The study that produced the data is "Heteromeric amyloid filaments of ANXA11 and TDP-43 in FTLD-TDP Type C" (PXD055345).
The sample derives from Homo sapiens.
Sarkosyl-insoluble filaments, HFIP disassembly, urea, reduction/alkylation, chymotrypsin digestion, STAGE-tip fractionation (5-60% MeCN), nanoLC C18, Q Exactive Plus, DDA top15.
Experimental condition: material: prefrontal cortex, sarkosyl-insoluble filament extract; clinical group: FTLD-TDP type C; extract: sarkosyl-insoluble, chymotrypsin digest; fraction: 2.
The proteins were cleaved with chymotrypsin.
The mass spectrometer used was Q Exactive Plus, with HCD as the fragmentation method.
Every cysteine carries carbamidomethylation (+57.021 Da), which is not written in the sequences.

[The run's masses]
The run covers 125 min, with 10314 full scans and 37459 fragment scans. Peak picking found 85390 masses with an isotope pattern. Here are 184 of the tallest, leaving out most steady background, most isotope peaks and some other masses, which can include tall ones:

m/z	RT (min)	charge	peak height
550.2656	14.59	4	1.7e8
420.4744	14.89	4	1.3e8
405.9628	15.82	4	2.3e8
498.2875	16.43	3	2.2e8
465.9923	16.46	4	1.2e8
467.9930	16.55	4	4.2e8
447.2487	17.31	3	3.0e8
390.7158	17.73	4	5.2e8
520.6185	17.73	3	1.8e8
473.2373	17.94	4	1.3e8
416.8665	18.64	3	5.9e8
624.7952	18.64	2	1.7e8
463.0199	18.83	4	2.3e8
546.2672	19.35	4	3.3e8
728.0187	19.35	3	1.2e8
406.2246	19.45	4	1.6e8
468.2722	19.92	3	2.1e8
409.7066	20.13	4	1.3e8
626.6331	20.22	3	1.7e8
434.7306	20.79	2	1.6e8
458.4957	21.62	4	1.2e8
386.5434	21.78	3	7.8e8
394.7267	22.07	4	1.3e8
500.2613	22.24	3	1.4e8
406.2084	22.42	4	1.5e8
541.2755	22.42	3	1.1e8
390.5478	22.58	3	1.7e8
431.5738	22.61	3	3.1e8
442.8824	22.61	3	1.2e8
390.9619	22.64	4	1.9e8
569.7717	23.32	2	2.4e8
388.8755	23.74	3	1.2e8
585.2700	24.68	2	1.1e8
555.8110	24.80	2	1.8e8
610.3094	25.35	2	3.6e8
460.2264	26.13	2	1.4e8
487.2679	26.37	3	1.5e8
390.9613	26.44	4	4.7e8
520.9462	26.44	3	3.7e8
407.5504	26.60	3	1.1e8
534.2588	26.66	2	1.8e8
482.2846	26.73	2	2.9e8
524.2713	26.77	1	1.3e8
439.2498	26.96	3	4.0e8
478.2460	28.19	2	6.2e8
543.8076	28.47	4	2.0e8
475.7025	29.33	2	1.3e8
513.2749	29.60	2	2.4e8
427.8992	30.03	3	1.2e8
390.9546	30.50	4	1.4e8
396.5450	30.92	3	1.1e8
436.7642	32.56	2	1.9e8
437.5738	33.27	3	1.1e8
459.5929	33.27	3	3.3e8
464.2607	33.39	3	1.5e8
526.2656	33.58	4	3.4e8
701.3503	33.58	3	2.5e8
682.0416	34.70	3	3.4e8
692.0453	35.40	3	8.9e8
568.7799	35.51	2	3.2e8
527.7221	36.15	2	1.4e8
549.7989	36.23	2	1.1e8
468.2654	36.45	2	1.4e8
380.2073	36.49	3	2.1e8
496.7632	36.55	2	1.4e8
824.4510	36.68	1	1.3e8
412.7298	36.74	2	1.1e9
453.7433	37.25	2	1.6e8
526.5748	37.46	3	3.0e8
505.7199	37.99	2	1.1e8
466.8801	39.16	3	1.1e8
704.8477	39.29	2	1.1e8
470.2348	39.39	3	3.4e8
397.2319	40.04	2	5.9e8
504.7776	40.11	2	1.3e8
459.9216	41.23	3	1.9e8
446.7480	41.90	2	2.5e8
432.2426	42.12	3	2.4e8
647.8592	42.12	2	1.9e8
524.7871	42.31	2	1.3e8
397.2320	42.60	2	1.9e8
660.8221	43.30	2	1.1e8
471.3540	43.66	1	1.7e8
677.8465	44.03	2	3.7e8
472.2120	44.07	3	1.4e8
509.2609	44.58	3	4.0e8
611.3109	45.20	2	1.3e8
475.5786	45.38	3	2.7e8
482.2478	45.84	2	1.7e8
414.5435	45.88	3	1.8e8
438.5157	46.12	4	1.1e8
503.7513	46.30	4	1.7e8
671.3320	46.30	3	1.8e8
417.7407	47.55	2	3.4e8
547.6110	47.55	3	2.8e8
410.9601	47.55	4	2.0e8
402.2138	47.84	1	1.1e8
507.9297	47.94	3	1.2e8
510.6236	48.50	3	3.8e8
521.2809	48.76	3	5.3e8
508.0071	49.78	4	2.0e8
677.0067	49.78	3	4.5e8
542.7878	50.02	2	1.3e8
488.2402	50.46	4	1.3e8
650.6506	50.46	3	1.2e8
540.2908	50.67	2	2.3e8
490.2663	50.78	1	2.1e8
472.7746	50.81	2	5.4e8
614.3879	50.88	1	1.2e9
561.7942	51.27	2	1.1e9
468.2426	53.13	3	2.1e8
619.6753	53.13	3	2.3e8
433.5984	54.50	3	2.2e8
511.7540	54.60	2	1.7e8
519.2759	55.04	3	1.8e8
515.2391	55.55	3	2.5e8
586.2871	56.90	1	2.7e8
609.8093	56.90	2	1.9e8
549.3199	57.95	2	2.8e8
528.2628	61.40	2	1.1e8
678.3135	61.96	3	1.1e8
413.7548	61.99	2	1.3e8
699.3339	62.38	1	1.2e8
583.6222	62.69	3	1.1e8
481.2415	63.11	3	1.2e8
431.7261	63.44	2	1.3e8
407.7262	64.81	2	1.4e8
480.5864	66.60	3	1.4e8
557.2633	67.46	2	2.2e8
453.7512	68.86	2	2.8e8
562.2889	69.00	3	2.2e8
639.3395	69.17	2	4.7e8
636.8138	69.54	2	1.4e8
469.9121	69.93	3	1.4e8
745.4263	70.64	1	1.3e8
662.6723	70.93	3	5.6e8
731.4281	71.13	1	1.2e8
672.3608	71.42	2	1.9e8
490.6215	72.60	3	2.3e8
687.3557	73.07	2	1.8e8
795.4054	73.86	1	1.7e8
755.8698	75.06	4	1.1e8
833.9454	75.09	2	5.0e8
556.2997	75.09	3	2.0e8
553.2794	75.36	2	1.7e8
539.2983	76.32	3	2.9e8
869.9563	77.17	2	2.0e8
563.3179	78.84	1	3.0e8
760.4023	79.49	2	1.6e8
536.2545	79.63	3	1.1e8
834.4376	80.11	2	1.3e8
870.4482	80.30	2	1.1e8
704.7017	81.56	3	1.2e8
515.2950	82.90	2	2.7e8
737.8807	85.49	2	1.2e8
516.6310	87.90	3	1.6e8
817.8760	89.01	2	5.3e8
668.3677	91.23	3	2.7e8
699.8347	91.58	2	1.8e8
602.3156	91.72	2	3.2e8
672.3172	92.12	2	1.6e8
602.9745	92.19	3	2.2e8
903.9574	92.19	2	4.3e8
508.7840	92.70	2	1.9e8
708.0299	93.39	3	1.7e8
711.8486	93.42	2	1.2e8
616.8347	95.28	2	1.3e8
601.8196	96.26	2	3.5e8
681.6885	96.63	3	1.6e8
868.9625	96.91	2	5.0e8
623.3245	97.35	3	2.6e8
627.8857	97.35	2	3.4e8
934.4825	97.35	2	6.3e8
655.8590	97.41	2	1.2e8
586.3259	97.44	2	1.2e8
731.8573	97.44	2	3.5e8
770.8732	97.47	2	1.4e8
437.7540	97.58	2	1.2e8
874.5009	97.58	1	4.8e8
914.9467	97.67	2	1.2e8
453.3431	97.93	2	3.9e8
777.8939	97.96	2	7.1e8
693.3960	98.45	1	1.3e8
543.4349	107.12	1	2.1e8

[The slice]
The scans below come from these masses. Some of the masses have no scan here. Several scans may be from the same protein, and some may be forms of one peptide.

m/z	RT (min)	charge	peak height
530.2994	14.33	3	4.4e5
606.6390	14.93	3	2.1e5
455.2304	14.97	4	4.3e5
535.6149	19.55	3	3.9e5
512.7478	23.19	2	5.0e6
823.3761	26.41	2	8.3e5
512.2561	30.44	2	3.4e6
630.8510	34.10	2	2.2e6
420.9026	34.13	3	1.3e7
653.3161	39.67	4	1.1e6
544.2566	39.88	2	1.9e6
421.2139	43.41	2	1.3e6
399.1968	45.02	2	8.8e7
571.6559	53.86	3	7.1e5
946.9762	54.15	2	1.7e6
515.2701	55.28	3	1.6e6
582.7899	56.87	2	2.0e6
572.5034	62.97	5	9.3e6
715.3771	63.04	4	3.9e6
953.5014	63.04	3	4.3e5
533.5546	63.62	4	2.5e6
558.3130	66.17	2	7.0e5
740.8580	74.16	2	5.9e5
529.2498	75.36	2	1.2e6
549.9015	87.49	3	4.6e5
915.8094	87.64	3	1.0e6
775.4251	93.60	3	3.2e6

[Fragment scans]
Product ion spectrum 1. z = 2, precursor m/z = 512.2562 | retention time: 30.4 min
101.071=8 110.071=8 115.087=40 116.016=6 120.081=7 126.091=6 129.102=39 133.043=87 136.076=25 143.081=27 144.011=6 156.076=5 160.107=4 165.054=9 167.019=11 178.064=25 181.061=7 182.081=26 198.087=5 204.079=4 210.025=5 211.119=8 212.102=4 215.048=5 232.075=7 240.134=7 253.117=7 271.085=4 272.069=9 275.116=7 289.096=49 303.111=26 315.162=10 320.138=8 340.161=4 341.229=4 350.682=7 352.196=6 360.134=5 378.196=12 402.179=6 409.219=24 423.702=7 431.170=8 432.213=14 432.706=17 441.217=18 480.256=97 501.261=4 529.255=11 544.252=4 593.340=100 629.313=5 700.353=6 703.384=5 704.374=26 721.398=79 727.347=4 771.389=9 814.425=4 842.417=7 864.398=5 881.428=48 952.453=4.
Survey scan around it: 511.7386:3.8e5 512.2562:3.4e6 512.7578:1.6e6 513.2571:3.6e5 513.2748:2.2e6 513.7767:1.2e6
Annotated peaks:
mz,ion
182.081,y1 +Y
253.117,y2 +A
409.219,y3 +R
480.256,y4 +A
593.340,y5 +I
721.398,y6 +Q
881.428,y7 +C
441.217,y7++
143.081,b2 +AA
303.111,b3 +C
431.170,b4 +Q
544.252,b5 +I
771.389,b7 +AR
704.374,y6-NH3
864.398,y7-NH3
432.706,y7-NH3++
115.087,a2
275.116,a3
204.079,AC-CO internal
232.075,AC internal
289.096,CQ internal
341.229,IAR internal
360.134,ACQ internal
402.179,CQI internal
101.071,imm(Q)
133.043,imm(C(cam))
136.076,imm(Y)
Best hit: AACQIARAY, confident, 99%
From: Quinone oxidoreductase (CRYZ, Q08257)

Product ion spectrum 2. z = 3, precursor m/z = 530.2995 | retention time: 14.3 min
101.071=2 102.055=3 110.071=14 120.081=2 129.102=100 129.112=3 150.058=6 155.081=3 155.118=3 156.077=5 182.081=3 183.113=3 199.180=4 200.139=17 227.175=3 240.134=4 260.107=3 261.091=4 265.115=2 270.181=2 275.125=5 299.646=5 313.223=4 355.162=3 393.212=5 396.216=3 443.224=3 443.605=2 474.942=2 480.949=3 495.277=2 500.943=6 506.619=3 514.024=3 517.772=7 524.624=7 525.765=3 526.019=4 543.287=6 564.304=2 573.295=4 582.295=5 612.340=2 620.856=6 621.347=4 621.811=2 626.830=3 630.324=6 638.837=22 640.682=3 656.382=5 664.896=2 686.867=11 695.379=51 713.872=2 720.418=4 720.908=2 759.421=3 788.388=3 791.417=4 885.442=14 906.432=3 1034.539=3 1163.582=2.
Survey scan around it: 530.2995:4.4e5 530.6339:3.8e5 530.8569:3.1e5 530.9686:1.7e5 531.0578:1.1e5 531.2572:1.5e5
Annotated peaks:
mz,ion
150.058,y1 +M
791.417,y6
396.216,y6++
1034.539,y8 +KD
517.772,y8++
1163.582,y9 +E
582.295,y9++
638.837,y10++ +L
695.379,y11++ +I
759.421,y12++ +K
506.619,y12+++
200.139,b2 +AK
313.223,b3 +I
720.418,b12++
260.107,y2-H2O
261.091,y2-NH3
573.295,y9-H2O++
630.324,y10-NH3++
686.867,y11-NH3++
183.113,b2-NH3
524.624,prec-NH3+++
199.180,IL-CO internal
227.175,IL internal
101.071,imm(Q)
102.055,imm(E)
129.112,imm(R)
Best hit: AKILEKDKRTQQM, confident, 99%
From: DNA-directed RNA polymerase, mitochondrial (POLRMT, O00411)

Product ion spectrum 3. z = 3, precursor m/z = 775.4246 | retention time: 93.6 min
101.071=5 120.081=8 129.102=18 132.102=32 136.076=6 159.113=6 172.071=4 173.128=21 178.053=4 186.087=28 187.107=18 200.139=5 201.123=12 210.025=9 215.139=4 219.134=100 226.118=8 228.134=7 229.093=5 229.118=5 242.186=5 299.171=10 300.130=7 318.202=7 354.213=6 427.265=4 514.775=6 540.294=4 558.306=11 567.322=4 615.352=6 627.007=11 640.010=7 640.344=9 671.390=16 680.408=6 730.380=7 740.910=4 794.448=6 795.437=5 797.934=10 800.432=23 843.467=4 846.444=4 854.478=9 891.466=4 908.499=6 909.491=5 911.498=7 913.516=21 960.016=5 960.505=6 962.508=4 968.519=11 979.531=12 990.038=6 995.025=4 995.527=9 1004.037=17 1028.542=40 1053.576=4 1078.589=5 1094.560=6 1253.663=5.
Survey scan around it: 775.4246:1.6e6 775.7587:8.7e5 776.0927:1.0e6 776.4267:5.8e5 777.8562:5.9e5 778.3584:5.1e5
Annotated peaks:
mz,ion
132.102,y1 +L
219.134,y2 +S
318.202,y3 +V
186.087,b2 +AN
299.171,b3 +I
427.265,b4 +K
558.306,b5 +M
671.390,b6 +L
800.432,b7 +E
913.516,b8 +I
1028.542,b9 +D
514.775,b9++
1253.663,b11 +PQ
740.910,b13++ +KV
797.934,b14++ +N
854.478,b15++ +I
911.498,b16++ +N
968.519,b18++ +GG
1004.037,b19++ +A
1053.576,b20++ +V
201.123,y2-H2O
540.294,b5-H2O
995.025,b19-H2O++
995.527,b19-NH3++
159.113,VS-CO internal
172.071,NG internal
187.107,VS internal
200.139,NI-CO internal
226.118,PQ internal
228.134,NI internal
229.093,NGG internal
229.118,ID internal
242.186,IK internal
300.130,NGGA internal
354.213,PQK internal
567.322,PQKVN internal
680.408,PQKVNI internal
101.071,imm(Q)
Best hit: ANIKMLEIDPQKVNINGGAVSL, confident, 99%
From: Acetyl-CoA acetyltransferase, mitochondrial (ACAT1, P24752)

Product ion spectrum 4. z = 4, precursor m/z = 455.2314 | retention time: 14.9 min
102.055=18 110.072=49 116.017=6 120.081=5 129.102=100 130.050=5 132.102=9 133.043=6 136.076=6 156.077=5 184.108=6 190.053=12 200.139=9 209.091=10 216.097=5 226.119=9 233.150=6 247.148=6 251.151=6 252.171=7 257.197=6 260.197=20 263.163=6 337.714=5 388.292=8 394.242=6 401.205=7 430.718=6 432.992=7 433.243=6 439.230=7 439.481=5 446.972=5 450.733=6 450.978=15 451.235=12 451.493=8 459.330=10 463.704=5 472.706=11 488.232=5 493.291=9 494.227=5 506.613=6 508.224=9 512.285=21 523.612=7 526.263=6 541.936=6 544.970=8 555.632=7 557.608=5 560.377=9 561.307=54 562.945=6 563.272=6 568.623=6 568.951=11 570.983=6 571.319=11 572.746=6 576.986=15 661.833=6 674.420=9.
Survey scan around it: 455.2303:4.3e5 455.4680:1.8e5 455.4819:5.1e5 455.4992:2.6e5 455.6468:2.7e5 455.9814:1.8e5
Annotated peaks:
mz,ion
132.102,y1 +L
260.197,y2 +K
388.292,y3 +K
459.330,y4 +A
560.377,y5 +T
674.420,y6 +N
337.714,y6++
488.232,y13+++
568.623,y15+++ +KI
493.291,b4
247.148,b4++
472.706,b8++
508.224,b9++ +A
572.746,b10++ +E
562.945,b15+++
226.119,b2-NH3
463.704,b8-H2O++
439.230,prec-CH4SO++++
450.733,prec-H2O++++
450.978,prec-NH3++++
102.055,imm(E)
110.072,imm(H)
133.043,imm(C(cam))
439.481,prec-CH4SO++++ isotope
Best hit: NKIHM(+15.99)GSCAENTAKKL, confident, 99%
From: Acetyl-CoA acetyltransferase, mitochondrial (ACAT1, P24752)

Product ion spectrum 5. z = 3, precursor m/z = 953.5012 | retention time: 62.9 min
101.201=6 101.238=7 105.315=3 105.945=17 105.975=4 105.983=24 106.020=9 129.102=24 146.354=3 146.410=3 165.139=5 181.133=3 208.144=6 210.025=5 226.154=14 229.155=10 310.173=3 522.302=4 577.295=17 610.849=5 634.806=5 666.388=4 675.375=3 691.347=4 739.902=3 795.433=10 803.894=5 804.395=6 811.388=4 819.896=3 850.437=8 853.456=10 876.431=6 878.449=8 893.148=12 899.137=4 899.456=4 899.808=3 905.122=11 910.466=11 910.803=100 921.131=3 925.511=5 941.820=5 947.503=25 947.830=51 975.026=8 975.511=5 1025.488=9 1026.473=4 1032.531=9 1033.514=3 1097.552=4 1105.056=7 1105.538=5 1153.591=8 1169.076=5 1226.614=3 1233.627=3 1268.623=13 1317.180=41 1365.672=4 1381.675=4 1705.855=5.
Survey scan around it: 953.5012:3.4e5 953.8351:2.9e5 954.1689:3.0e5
Annotated peaks:
mz,ion
310.173,y2 +KY
666.388,y5 +SLR
795.433,y6 +E
910.466,y7 +D
1025.488,y8 +D
1153.591,y9 +K
577.295,y9++
1268.623,y10 +D
634.806,y10++
1381.675,y11 +L
691.347,y11++
819.896,y13++ +QE
876.431,y14++ +I
1105.056,y18++
1317.180,y22++
878.449,y22+++
910.803,y23+++ +P
226.154,b2 +KP
522.302,b5 +PAQ
610.849,b11++
853.456,b15++
975.026,b17++ +KD
1032.531,b18++ +D
811.388,y13-NH3++
208.144,b2-H2O
947.503,prec-H2O+++
947.830,prec-NH3+++
Best hit: KPPAQKSIQEIQELDKDDESLRKY, confident, 99%
From: Rho GDP-dissociation inhibitor 1 (ARHGDIA, P52565)

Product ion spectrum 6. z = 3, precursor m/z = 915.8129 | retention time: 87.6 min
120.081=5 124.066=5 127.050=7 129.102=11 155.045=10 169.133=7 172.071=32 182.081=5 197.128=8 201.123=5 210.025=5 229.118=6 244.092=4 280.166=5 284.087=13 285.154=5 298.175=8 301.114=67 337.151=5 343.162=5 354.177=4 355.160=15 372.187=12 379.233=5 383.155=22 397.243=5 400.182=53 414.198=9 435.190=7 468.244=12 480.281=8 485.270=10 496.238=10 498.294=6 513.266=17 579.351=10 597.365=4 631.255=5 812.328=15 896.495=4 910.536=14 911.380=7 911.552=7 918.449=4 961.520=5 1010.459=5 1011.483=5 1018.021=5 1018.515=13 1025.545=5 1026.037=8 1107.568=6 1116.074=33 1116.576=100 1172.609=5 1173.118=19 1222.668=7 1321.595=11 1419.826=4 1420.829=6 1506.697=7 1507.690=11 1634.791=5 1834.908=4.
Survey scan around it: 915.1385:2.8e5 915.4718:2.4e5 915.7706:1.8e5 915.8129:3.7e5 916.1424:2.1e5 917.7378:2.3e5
Annotated peaks:
mz,ion
182.081,y1 +Y
812.328,y6
1010.459,y8 +VV
1506.697,y13
1634.791,y14 +K
1834.908,y16 +TV
1018.021,y18++ +TV
1116.074,y20++ +PV
1172.609,y21++ +I
172.071,b2 +GN
301.114,b3 +E
400.182,b4 +V
513.266,b5 +I
1107.568,y20-NH3++
155.045,b2-NH3
284.087,b3-NH3
383.155,b4-NH3
496.238,b5-NH3
372.187,a4
485.270,a5
169.133,PV-CO internal
197.128,PV internal
201.123,VT internal
229.118,EV internal
244.092,NE internal
280.166,PVT-H2O internal
298.175,PVT internal
343.162,NEV internal
397.243,PVTV internal
498.294,PVTVT internal
1018.515,y18++ isotope
1116.576,y20++ isotope
1173.118,y21++ isotope
1507.690,y13 isotope
Best hit: GNEVIPVTVTVKGQPDVVVKEDEEY as its M+2 isotope, fairly confident, 90%
From: Acetyl-CoA acetyltransferase, mitochondrial (ACAT1, P24752)

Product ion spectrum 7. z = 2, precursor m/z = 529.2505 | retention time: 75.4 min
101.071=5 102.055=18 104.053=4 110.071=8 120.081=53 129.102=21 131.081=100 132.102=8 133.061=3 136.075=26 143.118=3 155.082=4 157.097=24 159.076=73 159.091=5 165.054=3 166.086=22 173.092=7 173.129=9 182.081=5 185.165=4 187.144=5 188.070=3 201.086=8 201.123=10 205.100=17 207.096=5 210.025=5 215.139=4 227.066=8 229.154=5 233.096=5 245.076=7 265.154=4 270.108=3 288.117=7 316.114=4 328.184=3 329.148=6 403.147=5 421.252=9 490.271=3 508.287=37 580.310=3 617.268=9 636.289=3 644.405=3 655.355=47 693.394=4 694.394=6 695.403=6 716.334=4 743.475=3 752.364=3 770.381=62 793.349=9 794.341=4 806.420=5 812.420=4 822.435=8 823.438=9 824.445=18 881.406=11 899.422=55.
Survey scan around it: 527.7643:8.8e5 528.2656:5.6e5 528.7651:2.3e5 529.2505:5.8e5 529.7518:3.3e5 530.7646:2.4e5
Annotated peaks:
mz,ion
166.086,y1 +F
265.154,y2 +V
421.252,y3 +R
508.287,y4 +S
655.355,y5 +F
328.184,y5++
770.381,y6 +D
899.422,y7 +E
159.076,b2 +SA
288.117,b3 +E
403.147,b4 +D
793.349,b7 +FSR
752.364,y6-H2O
881.406,y7-H2O
270.108,b3-H2O
131.081,a2
173.092,AE-CO internal
201.086,AE internal
227.066,ED-H2O internal
245.076,ED internal
316.114,AED internal
102.055,imm(E)
120.081,imm(F)
Best hit: SAEDFSRVF, confident, 99%
From: Dematin (DMTN, Q08495)

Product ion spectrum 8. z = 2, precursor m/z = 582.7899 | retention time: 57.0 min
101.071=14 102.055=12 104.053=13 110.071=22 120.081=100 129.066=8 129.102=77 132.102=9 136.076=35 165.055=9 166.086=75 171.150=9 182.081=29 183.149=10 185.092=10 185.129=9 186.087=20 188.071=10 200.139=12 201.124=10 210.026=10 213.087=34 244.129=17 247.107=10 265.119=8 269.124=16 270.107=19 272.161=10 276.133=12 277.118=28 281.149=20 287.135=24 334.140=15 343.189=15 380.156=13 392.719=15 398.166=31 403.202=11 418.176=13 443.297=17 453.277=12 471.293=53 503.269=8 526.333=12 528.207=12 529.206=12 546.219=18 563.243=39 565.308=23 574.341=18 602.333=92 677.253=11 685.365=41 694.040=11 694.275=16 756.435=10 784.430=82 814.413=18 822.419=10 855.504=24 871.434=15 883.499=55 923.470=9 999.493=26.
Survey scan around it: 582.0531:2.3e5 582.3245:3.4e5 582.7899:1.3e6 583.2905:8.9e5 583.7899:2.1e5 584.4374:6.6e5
Annotated peaks:
mz,ion
166.086,y1 +F
563.243,y5
200.139,b2 +KA
471.293,b5 +TAV
602.333,b6 +M
814.413,b8 +PD
871.434,b9 +G
999.493,b10 +Q
276.133,y2-H2O
277.118,y2-NH3
334.140,y3-NH3
546.219,y5-NH3
677.253,y6-NH3
453.277,b5-H2O
443.297,a5
574.341,a6
244.129,ATA internal
270.107,PDG internal
272.161,TAV internal
398.166,PDGQ internal
403.202,TAVM internal
101.071,imm(Q)
104.053,imm(M)
120.081,imm(F)
Best hit: KATAVMPDGQF, confident, 99%
From: Peroxiredoxin-1 (PRDX1, Q06830)

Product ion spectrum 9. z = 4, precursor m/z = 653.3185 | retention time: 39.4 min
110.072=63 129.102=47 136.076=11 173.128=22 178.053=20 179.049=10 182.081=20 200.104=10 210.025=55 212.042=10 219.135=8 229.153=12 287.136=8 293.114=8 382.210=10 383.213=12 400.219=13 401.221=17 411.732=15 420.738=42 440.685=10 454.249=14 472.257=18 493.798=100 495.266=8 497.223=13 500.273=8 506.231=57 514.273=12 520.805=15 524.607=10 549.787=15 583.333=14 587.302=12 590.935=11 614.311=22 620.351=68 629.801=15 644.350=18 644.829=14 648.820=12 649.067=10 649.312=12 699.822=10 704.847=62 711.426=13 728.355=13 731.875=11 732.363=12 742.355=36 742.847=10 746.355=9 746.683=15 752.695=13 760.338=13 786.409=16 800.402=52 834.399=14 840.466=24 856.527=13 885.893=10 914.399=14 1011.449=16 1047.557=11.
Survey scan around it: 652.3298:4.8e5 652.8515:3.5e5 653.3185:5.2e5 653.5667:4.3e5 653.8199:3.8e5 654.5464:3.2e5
Annotated peaks:
mz,ion
219.135,y2 +SL
760.338,y7
914.399,y9 +PG
1011.449,y10 +P
506.231,y10++
885.893,y18++
590.935,y18+++
583.333,b5
711.426,b6 +K
840.466,b7 +E
420.738,b7++
731.875,b14++
800.402,b15++ +H
497.223,y10-H2O++
411.732,b7-H2O++
648.820,prec-H2O++++
649.067,prec-NH3++++
110.072,imm(H)
649.312,prec-NH3++++ isotope
Best hit: RLQGQKEPGDQGPAHPPGADMSHSL, fairly confident, 90%
From: Small ribosomal subunit protein uS2m (MRPS2, Q9Y399)

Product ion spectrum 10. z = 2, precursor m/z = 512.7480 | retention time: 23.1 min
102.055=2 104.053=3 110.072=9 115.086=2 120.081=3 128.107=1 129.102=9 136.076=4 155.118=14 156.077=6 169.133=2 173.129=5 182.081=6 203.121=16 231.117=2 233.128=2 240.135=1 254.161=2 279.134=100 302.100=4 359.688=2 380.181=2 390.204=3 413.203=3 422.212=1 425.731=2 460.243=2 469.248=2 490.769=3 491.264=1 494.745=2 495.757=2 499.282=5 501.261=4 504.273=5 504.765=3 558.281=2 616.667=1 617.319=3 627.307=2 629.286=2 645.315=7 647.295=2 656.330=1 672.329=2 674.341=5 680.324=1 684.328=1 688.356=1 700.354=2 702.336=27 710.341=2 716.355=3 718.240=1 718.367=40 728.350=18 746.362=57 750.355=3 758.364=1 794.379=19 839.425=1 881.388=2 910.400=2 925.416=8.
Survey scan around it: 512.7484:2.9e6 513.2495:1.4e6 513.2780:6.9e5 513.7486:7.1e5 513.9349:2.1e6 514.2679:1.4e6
Annotated peaks:
mz,ion
182.081,y1 +Y
279.134,y2 +P
380.181,y3 +T
794.379,y7
925.416,y8 +M
231.117,b2 +VM
501.261,b4 +NR
558.281,b5 +G
645.315,b6 +S
746.362,b7 +T
422.212,b8++ +P
627.307,b6-H2O
728.350,b7-H2O
413.203,b8-H2O++
203.121,a2
617.319,a6
718.367,a7
104.053,imm(M)
136.076,imm(Y)
Best hit: VMNRGSTPY, confident, 99%
From: Acetyl-CoA acetyltransferase, mitochondrial (ACAT1, P24752)

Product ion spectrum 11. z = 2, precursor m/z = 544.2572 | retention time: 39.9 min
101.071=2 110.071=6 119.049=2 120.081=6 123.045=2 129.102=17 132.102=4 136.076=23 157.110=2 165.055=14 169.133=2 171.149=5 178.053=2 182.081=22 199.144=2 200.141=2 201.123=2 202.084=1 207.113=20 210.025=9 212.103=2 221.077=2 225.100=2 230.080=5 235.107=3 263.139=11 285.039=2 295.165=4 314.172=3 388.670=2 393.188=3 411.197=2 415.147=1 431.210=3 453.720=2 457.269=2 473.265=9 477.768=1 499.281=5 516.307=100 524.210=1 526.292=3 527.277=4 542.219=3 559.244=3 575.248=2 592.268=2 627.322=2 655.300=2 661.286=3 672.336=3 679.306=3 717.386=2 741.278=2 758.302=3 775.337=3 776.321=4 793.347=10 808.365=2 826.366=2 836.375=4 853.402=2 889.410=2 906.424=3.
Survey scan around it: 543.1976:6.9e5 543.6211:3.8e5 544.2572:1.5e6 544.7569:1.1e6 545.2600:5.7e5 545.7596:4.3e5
Annotated peaks:
mz,ion
182.081,y1 +Y
295.165,y2 +L
853.402,y7
235.107,b2 +SF
592.268,b5 +KDN
679.306,b6 +S
793.347,b7 +N
906.424,b8 +L
453.720,b8++
836.375,y7-NH3
575.248,b5-NH3
661.286,b6-H2O
775.337,b7-H2O
776.321,b7-NH3
889.410,b8-NH3
207.113,a2
120.081,imm(F)
136.076,imm(Y)
Best hit: SFKDNSNLY, fairly confident, 90%
From: cAMP-dependent protein kinase catalytic subunit alpha (PRKACA, P17612)

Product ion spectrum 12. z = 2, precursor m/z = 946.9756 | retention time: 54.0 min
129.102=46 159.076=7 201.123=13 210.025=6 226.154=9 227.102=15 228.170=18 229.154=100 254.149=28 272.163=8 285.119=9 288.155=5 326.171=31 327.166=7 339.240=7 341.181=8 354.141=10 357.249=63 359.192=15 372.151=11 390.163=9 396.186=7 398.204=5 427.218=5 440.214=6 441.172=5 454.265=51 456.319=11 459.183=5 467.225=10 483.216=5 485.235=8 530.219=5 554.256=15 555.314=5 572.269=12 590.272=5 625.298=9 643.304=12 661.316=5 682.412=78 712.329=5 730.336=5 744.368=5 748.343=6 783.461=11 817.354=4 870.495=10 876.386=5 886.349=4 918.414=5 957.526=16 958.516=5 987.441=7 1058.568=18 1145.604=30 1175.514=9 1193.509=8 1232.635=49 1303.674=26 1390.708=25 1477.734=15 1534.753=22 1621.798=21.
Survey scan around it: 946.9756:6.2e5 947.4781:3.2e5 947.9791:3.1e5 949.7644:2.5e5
Annotated peaks:
mz,ion
229.154,y2 +PL
357.249,y3 +K
456.319,y4 +V
682.412,y6 +PE
783.461,y7 +T
870.495,y8 +S
957.526,y9 +S
1058.568,y10 +T
1145.604,y11 +S
1232.635,y12 +S
1303.674,y13 +A
1390.708,y14 +S
1477.734,y15 +S
1534.753,y16 +G
1621.798,y17 +S
159.076,b2 +AS
272.163,b3 +I
359.192,b4 +S
590.272,b7 +GSS
661.316,b8 +A
748.343,b9 +S
339.240,y3-H2O
254.149,b3-H2O
341.181,b4-H2O
398.204,b5-H2O
485.235,b6-H2O
572.269,b7-H2O
643.304,b8-H2O
730.336,b9-H2O
918.414,b11-H2O
201.123,SI internal
226.154,KP internal
227.102,PE internal
228.170,VK internal
288.155,SIS internal
326.171,PEV internal
427.218,TPEV internal
454.265,PEVK internal
Best hit: ASISGSSASSTSSTPEVKPL, confident, 99%
From: Arf-GAP domain and FG repeat-containing protein 1 (AGFG1, P52594)

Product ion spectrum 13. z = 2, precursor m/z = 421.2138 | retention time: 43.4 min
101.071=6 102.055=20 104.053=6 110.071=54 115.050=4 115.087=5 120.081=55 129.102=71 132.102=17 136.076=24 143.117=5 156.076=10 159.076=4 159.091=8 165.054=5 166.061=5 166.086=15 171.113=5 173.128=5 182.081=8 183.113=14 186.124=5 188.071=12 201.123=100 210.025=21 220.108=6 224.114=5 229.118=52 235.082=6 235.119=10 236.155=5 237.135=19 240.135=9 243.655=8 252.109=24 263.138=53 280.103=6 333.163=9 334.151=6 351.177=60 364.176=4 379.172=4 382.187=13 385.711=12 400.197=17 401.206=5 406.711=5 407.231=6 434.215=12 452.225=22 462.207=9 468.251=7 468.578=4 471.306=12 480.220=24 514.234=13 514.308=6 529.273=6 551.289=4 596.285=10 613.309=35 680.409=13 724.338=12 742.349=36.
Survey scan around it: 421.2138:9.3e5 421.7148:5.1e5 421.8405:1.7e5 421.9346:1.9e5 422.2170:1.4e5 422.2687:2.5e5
Annotated peaks:
mz,ion
166.086,y1 +F
263.138,y2 +P
400.197,y3 +H
613.309,y5 +VN
742.349,y6 +E
229.118,b2 +VE
382.187,y3-H2O
596.285,y5-NH3
724.338,y6-H2O
201.123,a2
224.114,NH-CO internal
235.119,HP internal
252.109,NH internal
351.177,VNH internal
480.220,EVNH internal
102.055,imm(E)
110.071,imm(H)
120.081,imm(F)
Best hit: VEVNHPF, confident, 99%
From: Ribosomal protein S6 kinase alpha-3 (RPS6KA3, P51812) (or a close relative)

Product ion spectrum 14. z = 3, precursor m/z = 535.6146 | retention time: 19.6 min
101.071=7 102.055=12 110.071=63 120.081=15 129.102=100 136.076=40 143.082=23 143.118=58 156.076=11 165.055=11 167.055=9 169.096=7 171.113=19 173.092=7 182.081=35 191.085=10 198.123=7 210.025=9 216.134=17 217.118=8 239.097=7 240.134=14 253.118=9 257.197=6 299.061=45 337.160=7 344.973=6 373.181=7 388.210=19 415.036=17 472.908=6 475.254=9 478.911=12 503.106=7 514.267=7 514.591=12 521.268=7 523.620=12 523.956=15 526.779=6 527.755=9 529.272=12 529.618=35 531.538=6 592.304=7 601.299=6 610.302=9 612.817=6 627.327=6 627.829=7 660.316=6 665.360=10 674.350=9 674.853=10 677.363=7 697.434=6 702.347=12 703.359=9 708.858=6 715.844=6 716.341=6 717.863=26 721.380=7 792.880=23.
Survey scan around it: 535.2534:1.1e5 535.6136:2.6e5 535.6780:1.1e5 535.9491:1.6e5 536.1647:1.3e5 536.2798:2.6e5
Annotated peaks:
mz,ion
182.081,y1 +Y
253.118,y2 +A
388.210,y6++
610.302,y10++
674.350,y11++ +K
717.863,y12++ +S
478.911,y12+++
171.113,b2 +GL
612.817,b11++
601.299,y10-H2O++
708.858,y12-H2O++
240.134,b3-H2O
143.118,a2
529.618,prec-H2O+++
102.055,imm(E)
110.071,imm(H)
136.076,imm(Y)
674.853,y11++ isotope
Best hit: GLSKESIDHEKKAY, confident, 99%
From: Ribosomal protein S6 kinase alpha-3 (RPS6KA3, P51812)

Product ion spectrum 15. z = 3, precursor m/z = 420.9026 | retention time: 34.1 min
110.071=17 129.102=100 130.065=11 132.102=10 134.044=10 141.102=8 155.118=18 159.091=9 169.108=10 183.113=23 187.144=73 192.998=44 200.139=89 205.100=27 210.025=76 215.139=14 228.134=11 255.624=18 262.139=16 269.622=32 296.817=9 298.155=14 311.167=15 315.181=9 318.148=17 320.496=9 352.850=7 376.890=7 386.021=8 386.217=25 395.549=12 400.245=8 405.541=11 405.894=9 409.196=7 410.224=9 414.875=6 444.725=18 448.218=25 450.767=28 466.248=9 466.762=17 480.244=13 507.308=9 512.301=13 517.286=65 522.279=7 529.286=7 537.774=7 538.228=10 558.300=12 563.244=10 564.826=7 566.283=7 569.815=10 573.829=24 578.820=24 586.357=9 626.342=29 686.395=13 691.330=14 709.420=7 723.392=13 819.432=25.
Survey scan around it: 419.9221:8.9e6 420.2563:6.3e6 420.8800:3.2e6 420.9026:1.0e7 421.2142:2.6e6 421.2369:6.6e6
Annotated peaks:
mz,ion
134.044,y1 +D
262.139,y2 +K
448.218,y3 +W
563.244,y4 +D
819.432,y6 +KK
410.224,y6++
466.762,y7++ +I
517.286,y8++ +T
573.829,y9++ +L
228.134,b2 +NL
564.826,y9-H2O++
311.167,b3-H2O
200.139,a2
558.300,KKDW internal
159.091,imm(W)
Best hit: NLTIKKDWKD, confident, 99%
From: Rho GDP-dissociation inhibitor 1 (ARHGDIA, P52565)
Likely also present: HRDEPPRAPW, 3+, precursor 420.88. Ions: b3 409.196, y4 529.286, y5 626.342, y6 723.392

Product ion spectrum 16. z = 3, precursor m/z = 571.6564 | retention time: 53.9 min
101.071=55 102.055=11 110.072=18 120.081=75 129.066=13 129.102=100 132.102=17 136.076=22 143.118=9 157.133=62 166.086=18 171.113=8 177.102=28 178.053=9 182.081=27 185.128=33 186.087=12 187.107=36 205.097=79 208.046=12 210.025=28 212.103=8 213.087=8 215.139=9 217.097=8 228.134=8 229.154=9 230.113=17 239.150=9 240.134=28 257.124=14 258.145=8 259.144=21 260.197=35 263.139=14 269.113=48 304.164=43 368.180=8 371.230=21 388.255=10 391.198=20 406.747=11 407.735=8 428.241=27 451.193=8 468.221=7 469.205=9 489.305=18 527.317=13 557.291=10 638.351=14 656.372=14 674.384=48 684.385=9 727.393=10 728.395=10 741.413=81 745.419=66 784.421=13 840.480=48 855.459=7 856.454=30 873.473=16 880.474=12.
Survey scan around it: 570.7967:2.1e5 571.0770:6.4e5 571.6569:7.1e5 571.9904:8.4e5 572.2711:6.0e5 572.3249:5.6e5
Annotated peaks:
mz,ion
132.102,y1 +L
260.197,y2 +K
388.255,y3 +Q
489.305,y4 +T
674.384,y6 +GQ
745.419,y7 +A
873.473,y8 +Q
185.128,b2 +AL
684.385,b6
741.413,b7 +G
840.480,b8 +V
371.230,y3-NH3
656.372,y6-H2O
728.395,y7-NH3
855.459,y8-H2O
856.454,y8-NH3
428.241,y8-H2O++
157.133,a2
257.124,QAG internal
101.071,imm(Q)
102.055,imm(E)
Best hit: ALEKELGVQAGQTQKL, confident, 99%
From: Janus kinase and microtubule-interacting protein 1 (JAKMIP1, Q96N16)

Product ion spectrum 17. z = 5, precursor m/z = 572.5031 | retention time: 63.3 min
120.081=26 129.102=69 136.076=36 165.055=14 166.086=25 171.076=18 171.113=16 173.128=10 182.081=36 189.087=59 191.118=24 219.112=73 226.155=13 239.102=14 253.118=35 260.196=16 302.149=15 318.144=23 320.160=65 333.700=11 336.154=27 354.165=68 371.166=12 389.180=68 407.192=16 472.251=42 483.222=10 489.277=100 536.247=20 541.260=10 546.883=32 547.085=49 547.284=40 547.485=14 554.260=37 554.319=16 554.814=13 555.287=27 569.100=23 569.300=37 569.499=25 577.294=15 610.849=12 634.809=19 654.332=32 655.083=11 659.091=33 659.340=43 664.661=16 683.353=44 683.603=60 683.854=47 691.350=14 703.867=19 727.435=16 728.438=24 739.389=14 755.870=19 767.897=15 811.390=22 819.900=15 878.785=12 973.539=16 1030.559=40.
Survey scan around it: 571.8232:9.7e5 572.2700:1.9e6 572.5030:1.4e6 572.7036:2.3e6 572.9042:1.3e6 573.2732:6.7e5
The same neutral mass as scan 5, in a different charge state and at about the same time. Shared peaks include scan 5's b2, b11++, y9++, y10++, y11++ and y13++.
Annotated peaks:
mz,ion
182.081,y1 +Y
333.700,y5++
577.294,y9++
634.809,y10++ +D
691.350,y11++ +L
755.870,y12++ +E
819.900,y13++ +Q
546.883,y23^5
226.155,b2 +KP
610.849,b11++
811.390,y13-NH3++
569.100,prec-NH3^5
136.076,imm(Y)
547.085,y23^5 isotope
547.284,y23^5 2nd isotope
547.485,y23^5 3rd isotope
569.300,prec-NH3^5 isotope
569.499,prec-NH3^5 2nd isotope
Best hit: KPPAQKSIQEIQELDKDDESLRKY, fairly confident, 90%
From: Rho GDP-dissociation inhibitor 1 (ARHGDIA, P52565)

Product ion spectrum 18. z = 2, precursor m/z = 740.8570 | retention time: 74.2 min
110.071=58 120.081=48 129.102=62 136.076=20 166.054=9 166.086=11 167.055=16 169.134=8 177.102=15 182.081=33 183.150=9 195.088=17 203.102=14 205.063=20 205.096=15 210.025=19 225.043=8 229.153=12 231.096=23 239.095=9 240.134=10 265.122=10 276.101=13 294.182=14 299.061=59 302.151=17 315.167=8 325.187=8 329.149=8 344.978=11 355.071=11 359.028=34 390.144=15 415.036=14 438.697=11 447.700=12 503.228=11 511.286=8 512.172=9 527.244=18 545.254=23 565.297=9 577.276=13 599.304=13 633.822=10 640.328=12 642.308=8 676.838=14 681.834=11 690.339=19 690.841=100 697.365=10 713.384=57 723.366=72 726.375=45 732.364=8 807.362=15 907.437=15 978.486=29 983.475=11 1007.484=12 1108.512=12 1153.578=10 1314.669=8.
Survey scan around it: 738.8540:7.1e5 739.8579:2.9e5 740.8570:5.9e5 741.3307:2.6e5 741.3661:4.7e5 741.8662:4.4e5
Annotated peaks:
mz,ion
166.086,y1 +F
294.182,y2 +K
565.297,y5 +AAE
978.486,y9
205.063,b2 +M(+15.99)G
276.101,b3 +A
390.144,b4 +N
503.228,b5 +I
120.081,imm(F)
Best hit: M(+15.99)GANIANEVAAEKF, fairly confident, 90%
From: Glycerol-3-phosphate dehydrogenase 1-like protein (GPD1L, Q8N335)

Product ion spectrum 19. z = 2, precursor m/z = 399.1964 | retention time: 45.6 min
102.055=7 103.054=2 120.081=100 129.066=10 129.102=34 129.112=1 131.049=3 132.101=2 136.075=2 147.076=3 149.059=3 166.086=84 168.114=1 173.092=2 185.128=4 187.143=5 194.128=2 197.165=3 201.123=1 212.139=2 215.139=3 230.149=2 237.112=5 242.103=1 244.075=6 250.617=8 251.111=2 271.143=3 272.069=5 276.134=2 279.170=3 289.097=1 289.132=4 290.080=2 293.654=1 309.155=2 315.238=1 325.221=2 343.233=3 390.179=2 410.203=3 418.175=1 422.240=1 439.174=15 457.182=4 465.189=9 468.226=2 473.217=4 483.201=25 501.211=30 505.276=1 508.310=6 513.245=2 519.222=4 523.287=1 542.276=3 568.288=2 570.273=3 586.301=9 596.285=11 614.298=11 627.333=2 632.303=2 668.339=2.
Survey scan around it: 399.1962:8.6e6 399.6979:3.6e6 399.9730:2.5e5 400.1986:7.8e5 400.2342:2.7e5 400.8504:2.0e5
Annotated peaks: -
Best hit: unidentified

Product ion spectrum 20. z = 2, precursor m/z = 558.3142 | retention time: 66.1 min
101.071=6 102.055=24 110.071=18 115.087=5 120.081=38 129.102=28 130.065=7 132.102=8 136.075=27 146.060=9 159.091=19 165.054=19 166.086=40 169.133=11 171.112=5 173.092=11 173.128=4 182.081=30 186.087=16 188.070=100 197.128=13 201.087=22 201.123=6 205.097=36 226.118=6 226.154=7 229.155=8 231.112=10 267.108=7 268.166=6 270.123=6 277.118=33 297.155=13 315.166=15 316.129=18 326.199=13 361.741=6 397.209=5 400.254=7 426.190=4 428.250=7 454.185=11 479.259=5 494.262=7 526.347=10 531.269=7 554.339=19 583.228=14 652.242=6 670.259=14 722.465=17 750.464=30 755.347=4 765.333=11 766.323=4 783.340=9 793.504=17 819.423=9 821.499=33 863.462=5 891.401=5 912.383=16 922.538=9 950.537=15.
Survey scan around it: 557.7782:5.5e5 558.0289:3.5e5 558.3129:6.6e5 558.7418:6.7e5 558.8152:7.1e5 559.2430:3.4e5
Annotated peaks:
mz,ion
166.086,y1 +F
171.112,b2 +VA
554.339,b6
326.199,b7++ +P
750.464,b8 +V
821.499,b9 +A
950.537,b10 +E
277.118,y2-H2O
526.347,a6
722.465,a8
793.504,a9
922.538,a10
268.166,PVA internal
397.209,PVAE internal
102.055,imm(E)
120.081,imm(F)
Best hit: VAARGVPVAEF, confident, 99%
From: NAD-dependent protein deacylase sirtuin-5, mitochondrial (SIRT5, Q9NXA8)

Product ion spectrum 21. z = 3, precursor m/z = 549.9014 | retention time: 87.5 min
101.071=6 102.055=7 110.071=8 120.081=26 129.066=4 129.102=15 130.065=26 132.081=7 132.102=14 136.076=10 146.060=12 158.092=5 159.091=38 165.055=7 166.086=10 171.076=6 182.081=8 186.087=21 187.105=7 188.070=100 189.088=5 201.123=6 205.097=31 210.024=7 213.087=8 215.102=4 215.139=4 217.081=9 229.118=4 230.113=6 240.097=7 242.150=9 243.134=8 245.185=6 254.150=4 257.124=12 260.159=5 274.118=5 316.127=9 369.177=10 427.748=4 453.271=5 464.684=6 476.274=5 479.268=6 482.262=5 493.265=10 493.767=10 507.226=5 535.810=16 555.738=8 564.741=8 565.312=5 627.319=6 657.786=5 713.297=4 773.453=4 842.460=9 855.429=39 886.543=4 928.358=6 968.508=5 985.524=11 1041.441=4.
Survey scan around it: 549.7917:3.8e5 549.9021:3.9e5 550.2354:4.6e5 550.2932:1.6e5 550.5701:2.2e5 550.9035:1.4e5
Annotated peaks:
mz,ion
205.097,y1 +W
217.081,b2 +TD
928.358,b8
464.684,b8++
1041.441,b9 +L
564.741,b10++ +S
657.786,b11++ +W
316.127,y2-H2O
555.738,b10-H2O++
713.297,b12-H2O++
189.088,a2
102.055,imm(E)
110.071,imm(H)
159.091,imm(W)
Best hit: TDDDKTDHLSWEW, confident, 99%
From: Rho GDP-dissociation inhibitor 1 (ARHGDIA, P52565)

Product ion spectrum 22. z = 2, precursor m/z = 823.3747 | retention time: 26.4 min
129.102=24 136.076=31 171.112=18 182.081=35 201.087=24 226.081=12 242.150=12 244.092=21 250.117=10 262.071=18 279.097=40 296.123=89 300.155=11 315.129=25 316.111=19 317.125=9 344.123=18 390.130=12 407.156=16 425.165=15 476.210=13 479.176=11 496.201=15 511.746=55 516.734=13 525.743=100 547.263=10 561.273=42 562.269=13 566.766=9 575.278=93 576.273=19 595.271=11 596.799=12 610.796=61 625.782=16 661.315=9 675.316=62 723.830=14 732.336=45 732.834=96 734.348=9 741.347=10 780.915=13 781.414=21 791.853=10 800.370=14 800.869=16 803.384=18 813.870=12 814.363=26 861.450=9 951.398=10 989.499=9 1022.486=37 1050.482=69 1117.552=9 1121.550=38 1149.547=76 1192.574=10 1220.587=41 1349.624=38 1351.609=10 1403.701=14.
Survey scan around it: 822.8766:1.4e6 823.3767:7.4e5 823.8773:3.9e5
Annotated peaks:
mz,ion
182.081,y1 +Y
296.123,y2 +N
425.165,y3 +E
496.201,y4 +A
595.271,y5 +V
476.210,b8++
1050.482,b9 +V
525.743,b9++
1149.547,b10 +V
575.278,b10++
1220.587,b11 +A
610.796,b11++
1349.624,b12 +E
675.316,b12++
732.336,b13++ +N
279.097,y2-NH3
407.156,y3-H2O
479.176,y4-NH3
516.734,b9-H2O++
566.766,b10-NH3++
723.830,b13-NH3++
1022.486,a9
1121.550,a10
813.870,prec-H2O++
814.363,prec-NH3++
171.112,VA internal
201.087,AE internal
226.081,EN-H2O internal
244.092,EN internal
300.155,VAE internal
315.129,AEN internal
317.125,CGV internal
136.076,imm(Y)
732.834,b13++ isotope
Best hit: KTRCTSCGVVAENY as its M+1 isotope, confident, 99%
From: NAD-dependent protein deacylase sirtuin-5, mitochondrial (SIRT5, Q9NXA8)

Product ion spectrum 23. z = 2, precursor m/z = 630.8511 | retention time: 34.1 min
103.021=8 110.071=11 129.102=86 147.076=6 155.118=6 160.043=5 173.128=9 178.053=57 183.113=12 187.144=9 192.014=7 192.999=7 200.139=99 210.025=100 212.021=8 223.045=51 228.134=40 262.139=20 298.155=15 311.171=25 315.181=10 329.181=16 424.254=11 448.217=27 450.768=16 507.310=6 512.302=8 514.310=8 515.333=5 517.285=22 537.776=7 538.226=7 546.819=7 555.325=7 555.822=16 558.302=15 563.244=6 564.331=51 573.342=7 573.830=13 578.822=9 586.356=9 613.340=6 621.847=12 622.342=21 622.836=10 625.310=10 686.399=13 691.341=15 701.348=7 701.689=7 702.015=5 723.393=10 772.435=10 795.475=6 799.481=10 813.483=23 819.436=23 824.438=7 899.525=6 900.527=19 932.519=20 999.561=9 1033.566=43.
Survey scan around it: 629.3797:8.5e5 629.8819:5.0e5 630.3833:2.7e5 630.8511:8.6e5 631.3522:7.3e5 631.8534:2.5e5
Same neutral mass as scan 15, in a different charge state and at about the same time. Shared peaks include that scan's b2, y2, y3, y4, y6, y8++ and y9++.
Annotated peaks:
mz,ion
262.139,y2 +KD
448.217,y3 +W
563.244,y4 +D
691.341,y5 +K
819.436,y6 +K
932.519,y7 +I
1033.566,y8 +T
517.285,y8++
573.830,y9++ +L
228.134,b2 +NL
329.181,b3 +T
813.483,b7
999.561,b8 +W
564.331,b9++ +K
311.171,b3-H2O
424.254,b4-H2O
795.475,b7-H2O
555.325,b9-H2O++
555.822,b9-NH3++
200.139,a2
621.847,prec-H2O++
622.342,prec-NH3++
315.181,WK internal
558.302,KKDW internal
Best hit: NLTIKKDWKD, confident, 99%
From: Rho GDP-dissociation inhibitor 1 (ARHGDIA, P52565)

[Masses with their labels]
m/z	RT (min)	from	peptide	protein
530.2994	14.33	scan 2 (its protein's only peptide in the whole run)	AKILEKDKRTQQM	POLRMT (rests on one peptide)
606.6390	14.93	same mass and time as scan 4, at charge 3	NKIHM(+15.99)GSCAENTAKKL	ACAT1
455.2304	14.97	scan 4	NKIHM(+15.99)GSCAENTAKKL	ACAT1
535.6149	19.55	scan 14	GLSKESIDHEKKAY	RPS6KA3
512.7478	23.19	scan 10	VMNRGSTPY	ACAT1
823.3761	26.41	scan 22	KTRCTSCGVVAENY as its M+1 isotope	SIRT5
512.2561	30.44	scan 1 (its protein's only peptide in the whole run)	AACQIARAY	CRYZ (rests on one peptide)
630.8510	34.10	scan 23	NLTIKKDWKD	ARHGDIA
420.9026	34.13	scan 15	NLTIKKDWKD	ARHGDIA
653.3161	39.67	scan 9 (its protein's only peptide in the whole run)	RLQGQKEPGDQGPAHPPGADMSHSL	MRPS2 (rests on one peptide)
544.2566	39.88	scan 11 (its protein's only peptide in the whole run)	SFKDNSNLY	PRKACA (rests on one peptide)
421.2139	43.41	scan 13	VEVNHPF	RPS6KA3 (or a close relative)
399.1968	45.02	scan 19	unlabelled	-
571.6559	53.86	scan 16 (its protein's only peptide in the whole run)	ALEKELGVQAGQTQKL	JAKMIP1 (rests on one peptide)
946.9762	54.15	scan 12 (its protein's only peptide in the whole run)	ASISGSSASSTSSTPEVKPL	AGFG1 (rests on one peptide)
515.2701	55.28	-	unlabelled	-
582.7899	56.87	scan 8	KATAVMPDGQF	PRDX1
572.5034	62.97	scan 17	KPPAQKSIQEIQELDKDDESLRKY	ARHGDIA
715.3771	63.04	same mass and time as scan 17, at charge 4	KPPAQKSIQEIQELDKDDESLRKY	ARHGDIA
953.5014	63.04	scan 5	KPPAQKSIQEIQELDKDDESLRKY	ARHGDIA
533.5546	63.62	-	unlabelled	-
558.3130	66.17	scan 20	VAARGVPVAEF	SIRT5
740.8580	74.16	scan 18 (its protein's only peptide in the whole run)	M(+15.99)GANIANEVAAEKF	GPD1L (rests on one peptide)
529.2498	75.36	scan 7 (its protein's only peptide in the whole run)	SAEDFSRVF	DMTN (rests on one peptide)
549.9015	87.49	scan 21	TDDDKTDHLSWEW	ARHGDIA
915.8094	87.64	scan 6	GNEVIPVTVTVKGQPDVVVKEDEEY as its M+2 isotope	ACAT1
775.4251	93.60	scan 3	ANIKMLEIDPQKVNINGGAVSL	ACAT1

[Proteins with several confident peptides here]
- Scans 3, 4, 6 and 10: 4 peptides of Acetyl-CoA acetyltransferase, mitochondrial (ACAT1, P24752). These scans cover residues 162-170, 189-204, 232-256 and 362-383 of its 427 residues.
- Scans 5, 15, 17, 21 and 23: 3 peptides of Rho GDP-dissociation inhibitor 1 (ARHGDIA, P52565). These scans cover residues 28-51 and 182-204 of its 204 residues.
- Scans 13 and 14: 2 peptides of Ribosomal protein S6 kinase alpha-3 (RPS6KA3, P51812). These scans cover residues 123-129 and 213-226 of its 740 residues. 1 of the peptides could also come from a close relative.
- Scans 20 and 22: 2 peptides of NAD-dependent protein deacylase sirtuin-5, mitochondrial (SIRT5, Q9NXA8). These scans cover residues 163-176 and 264-274 of its 310 residues.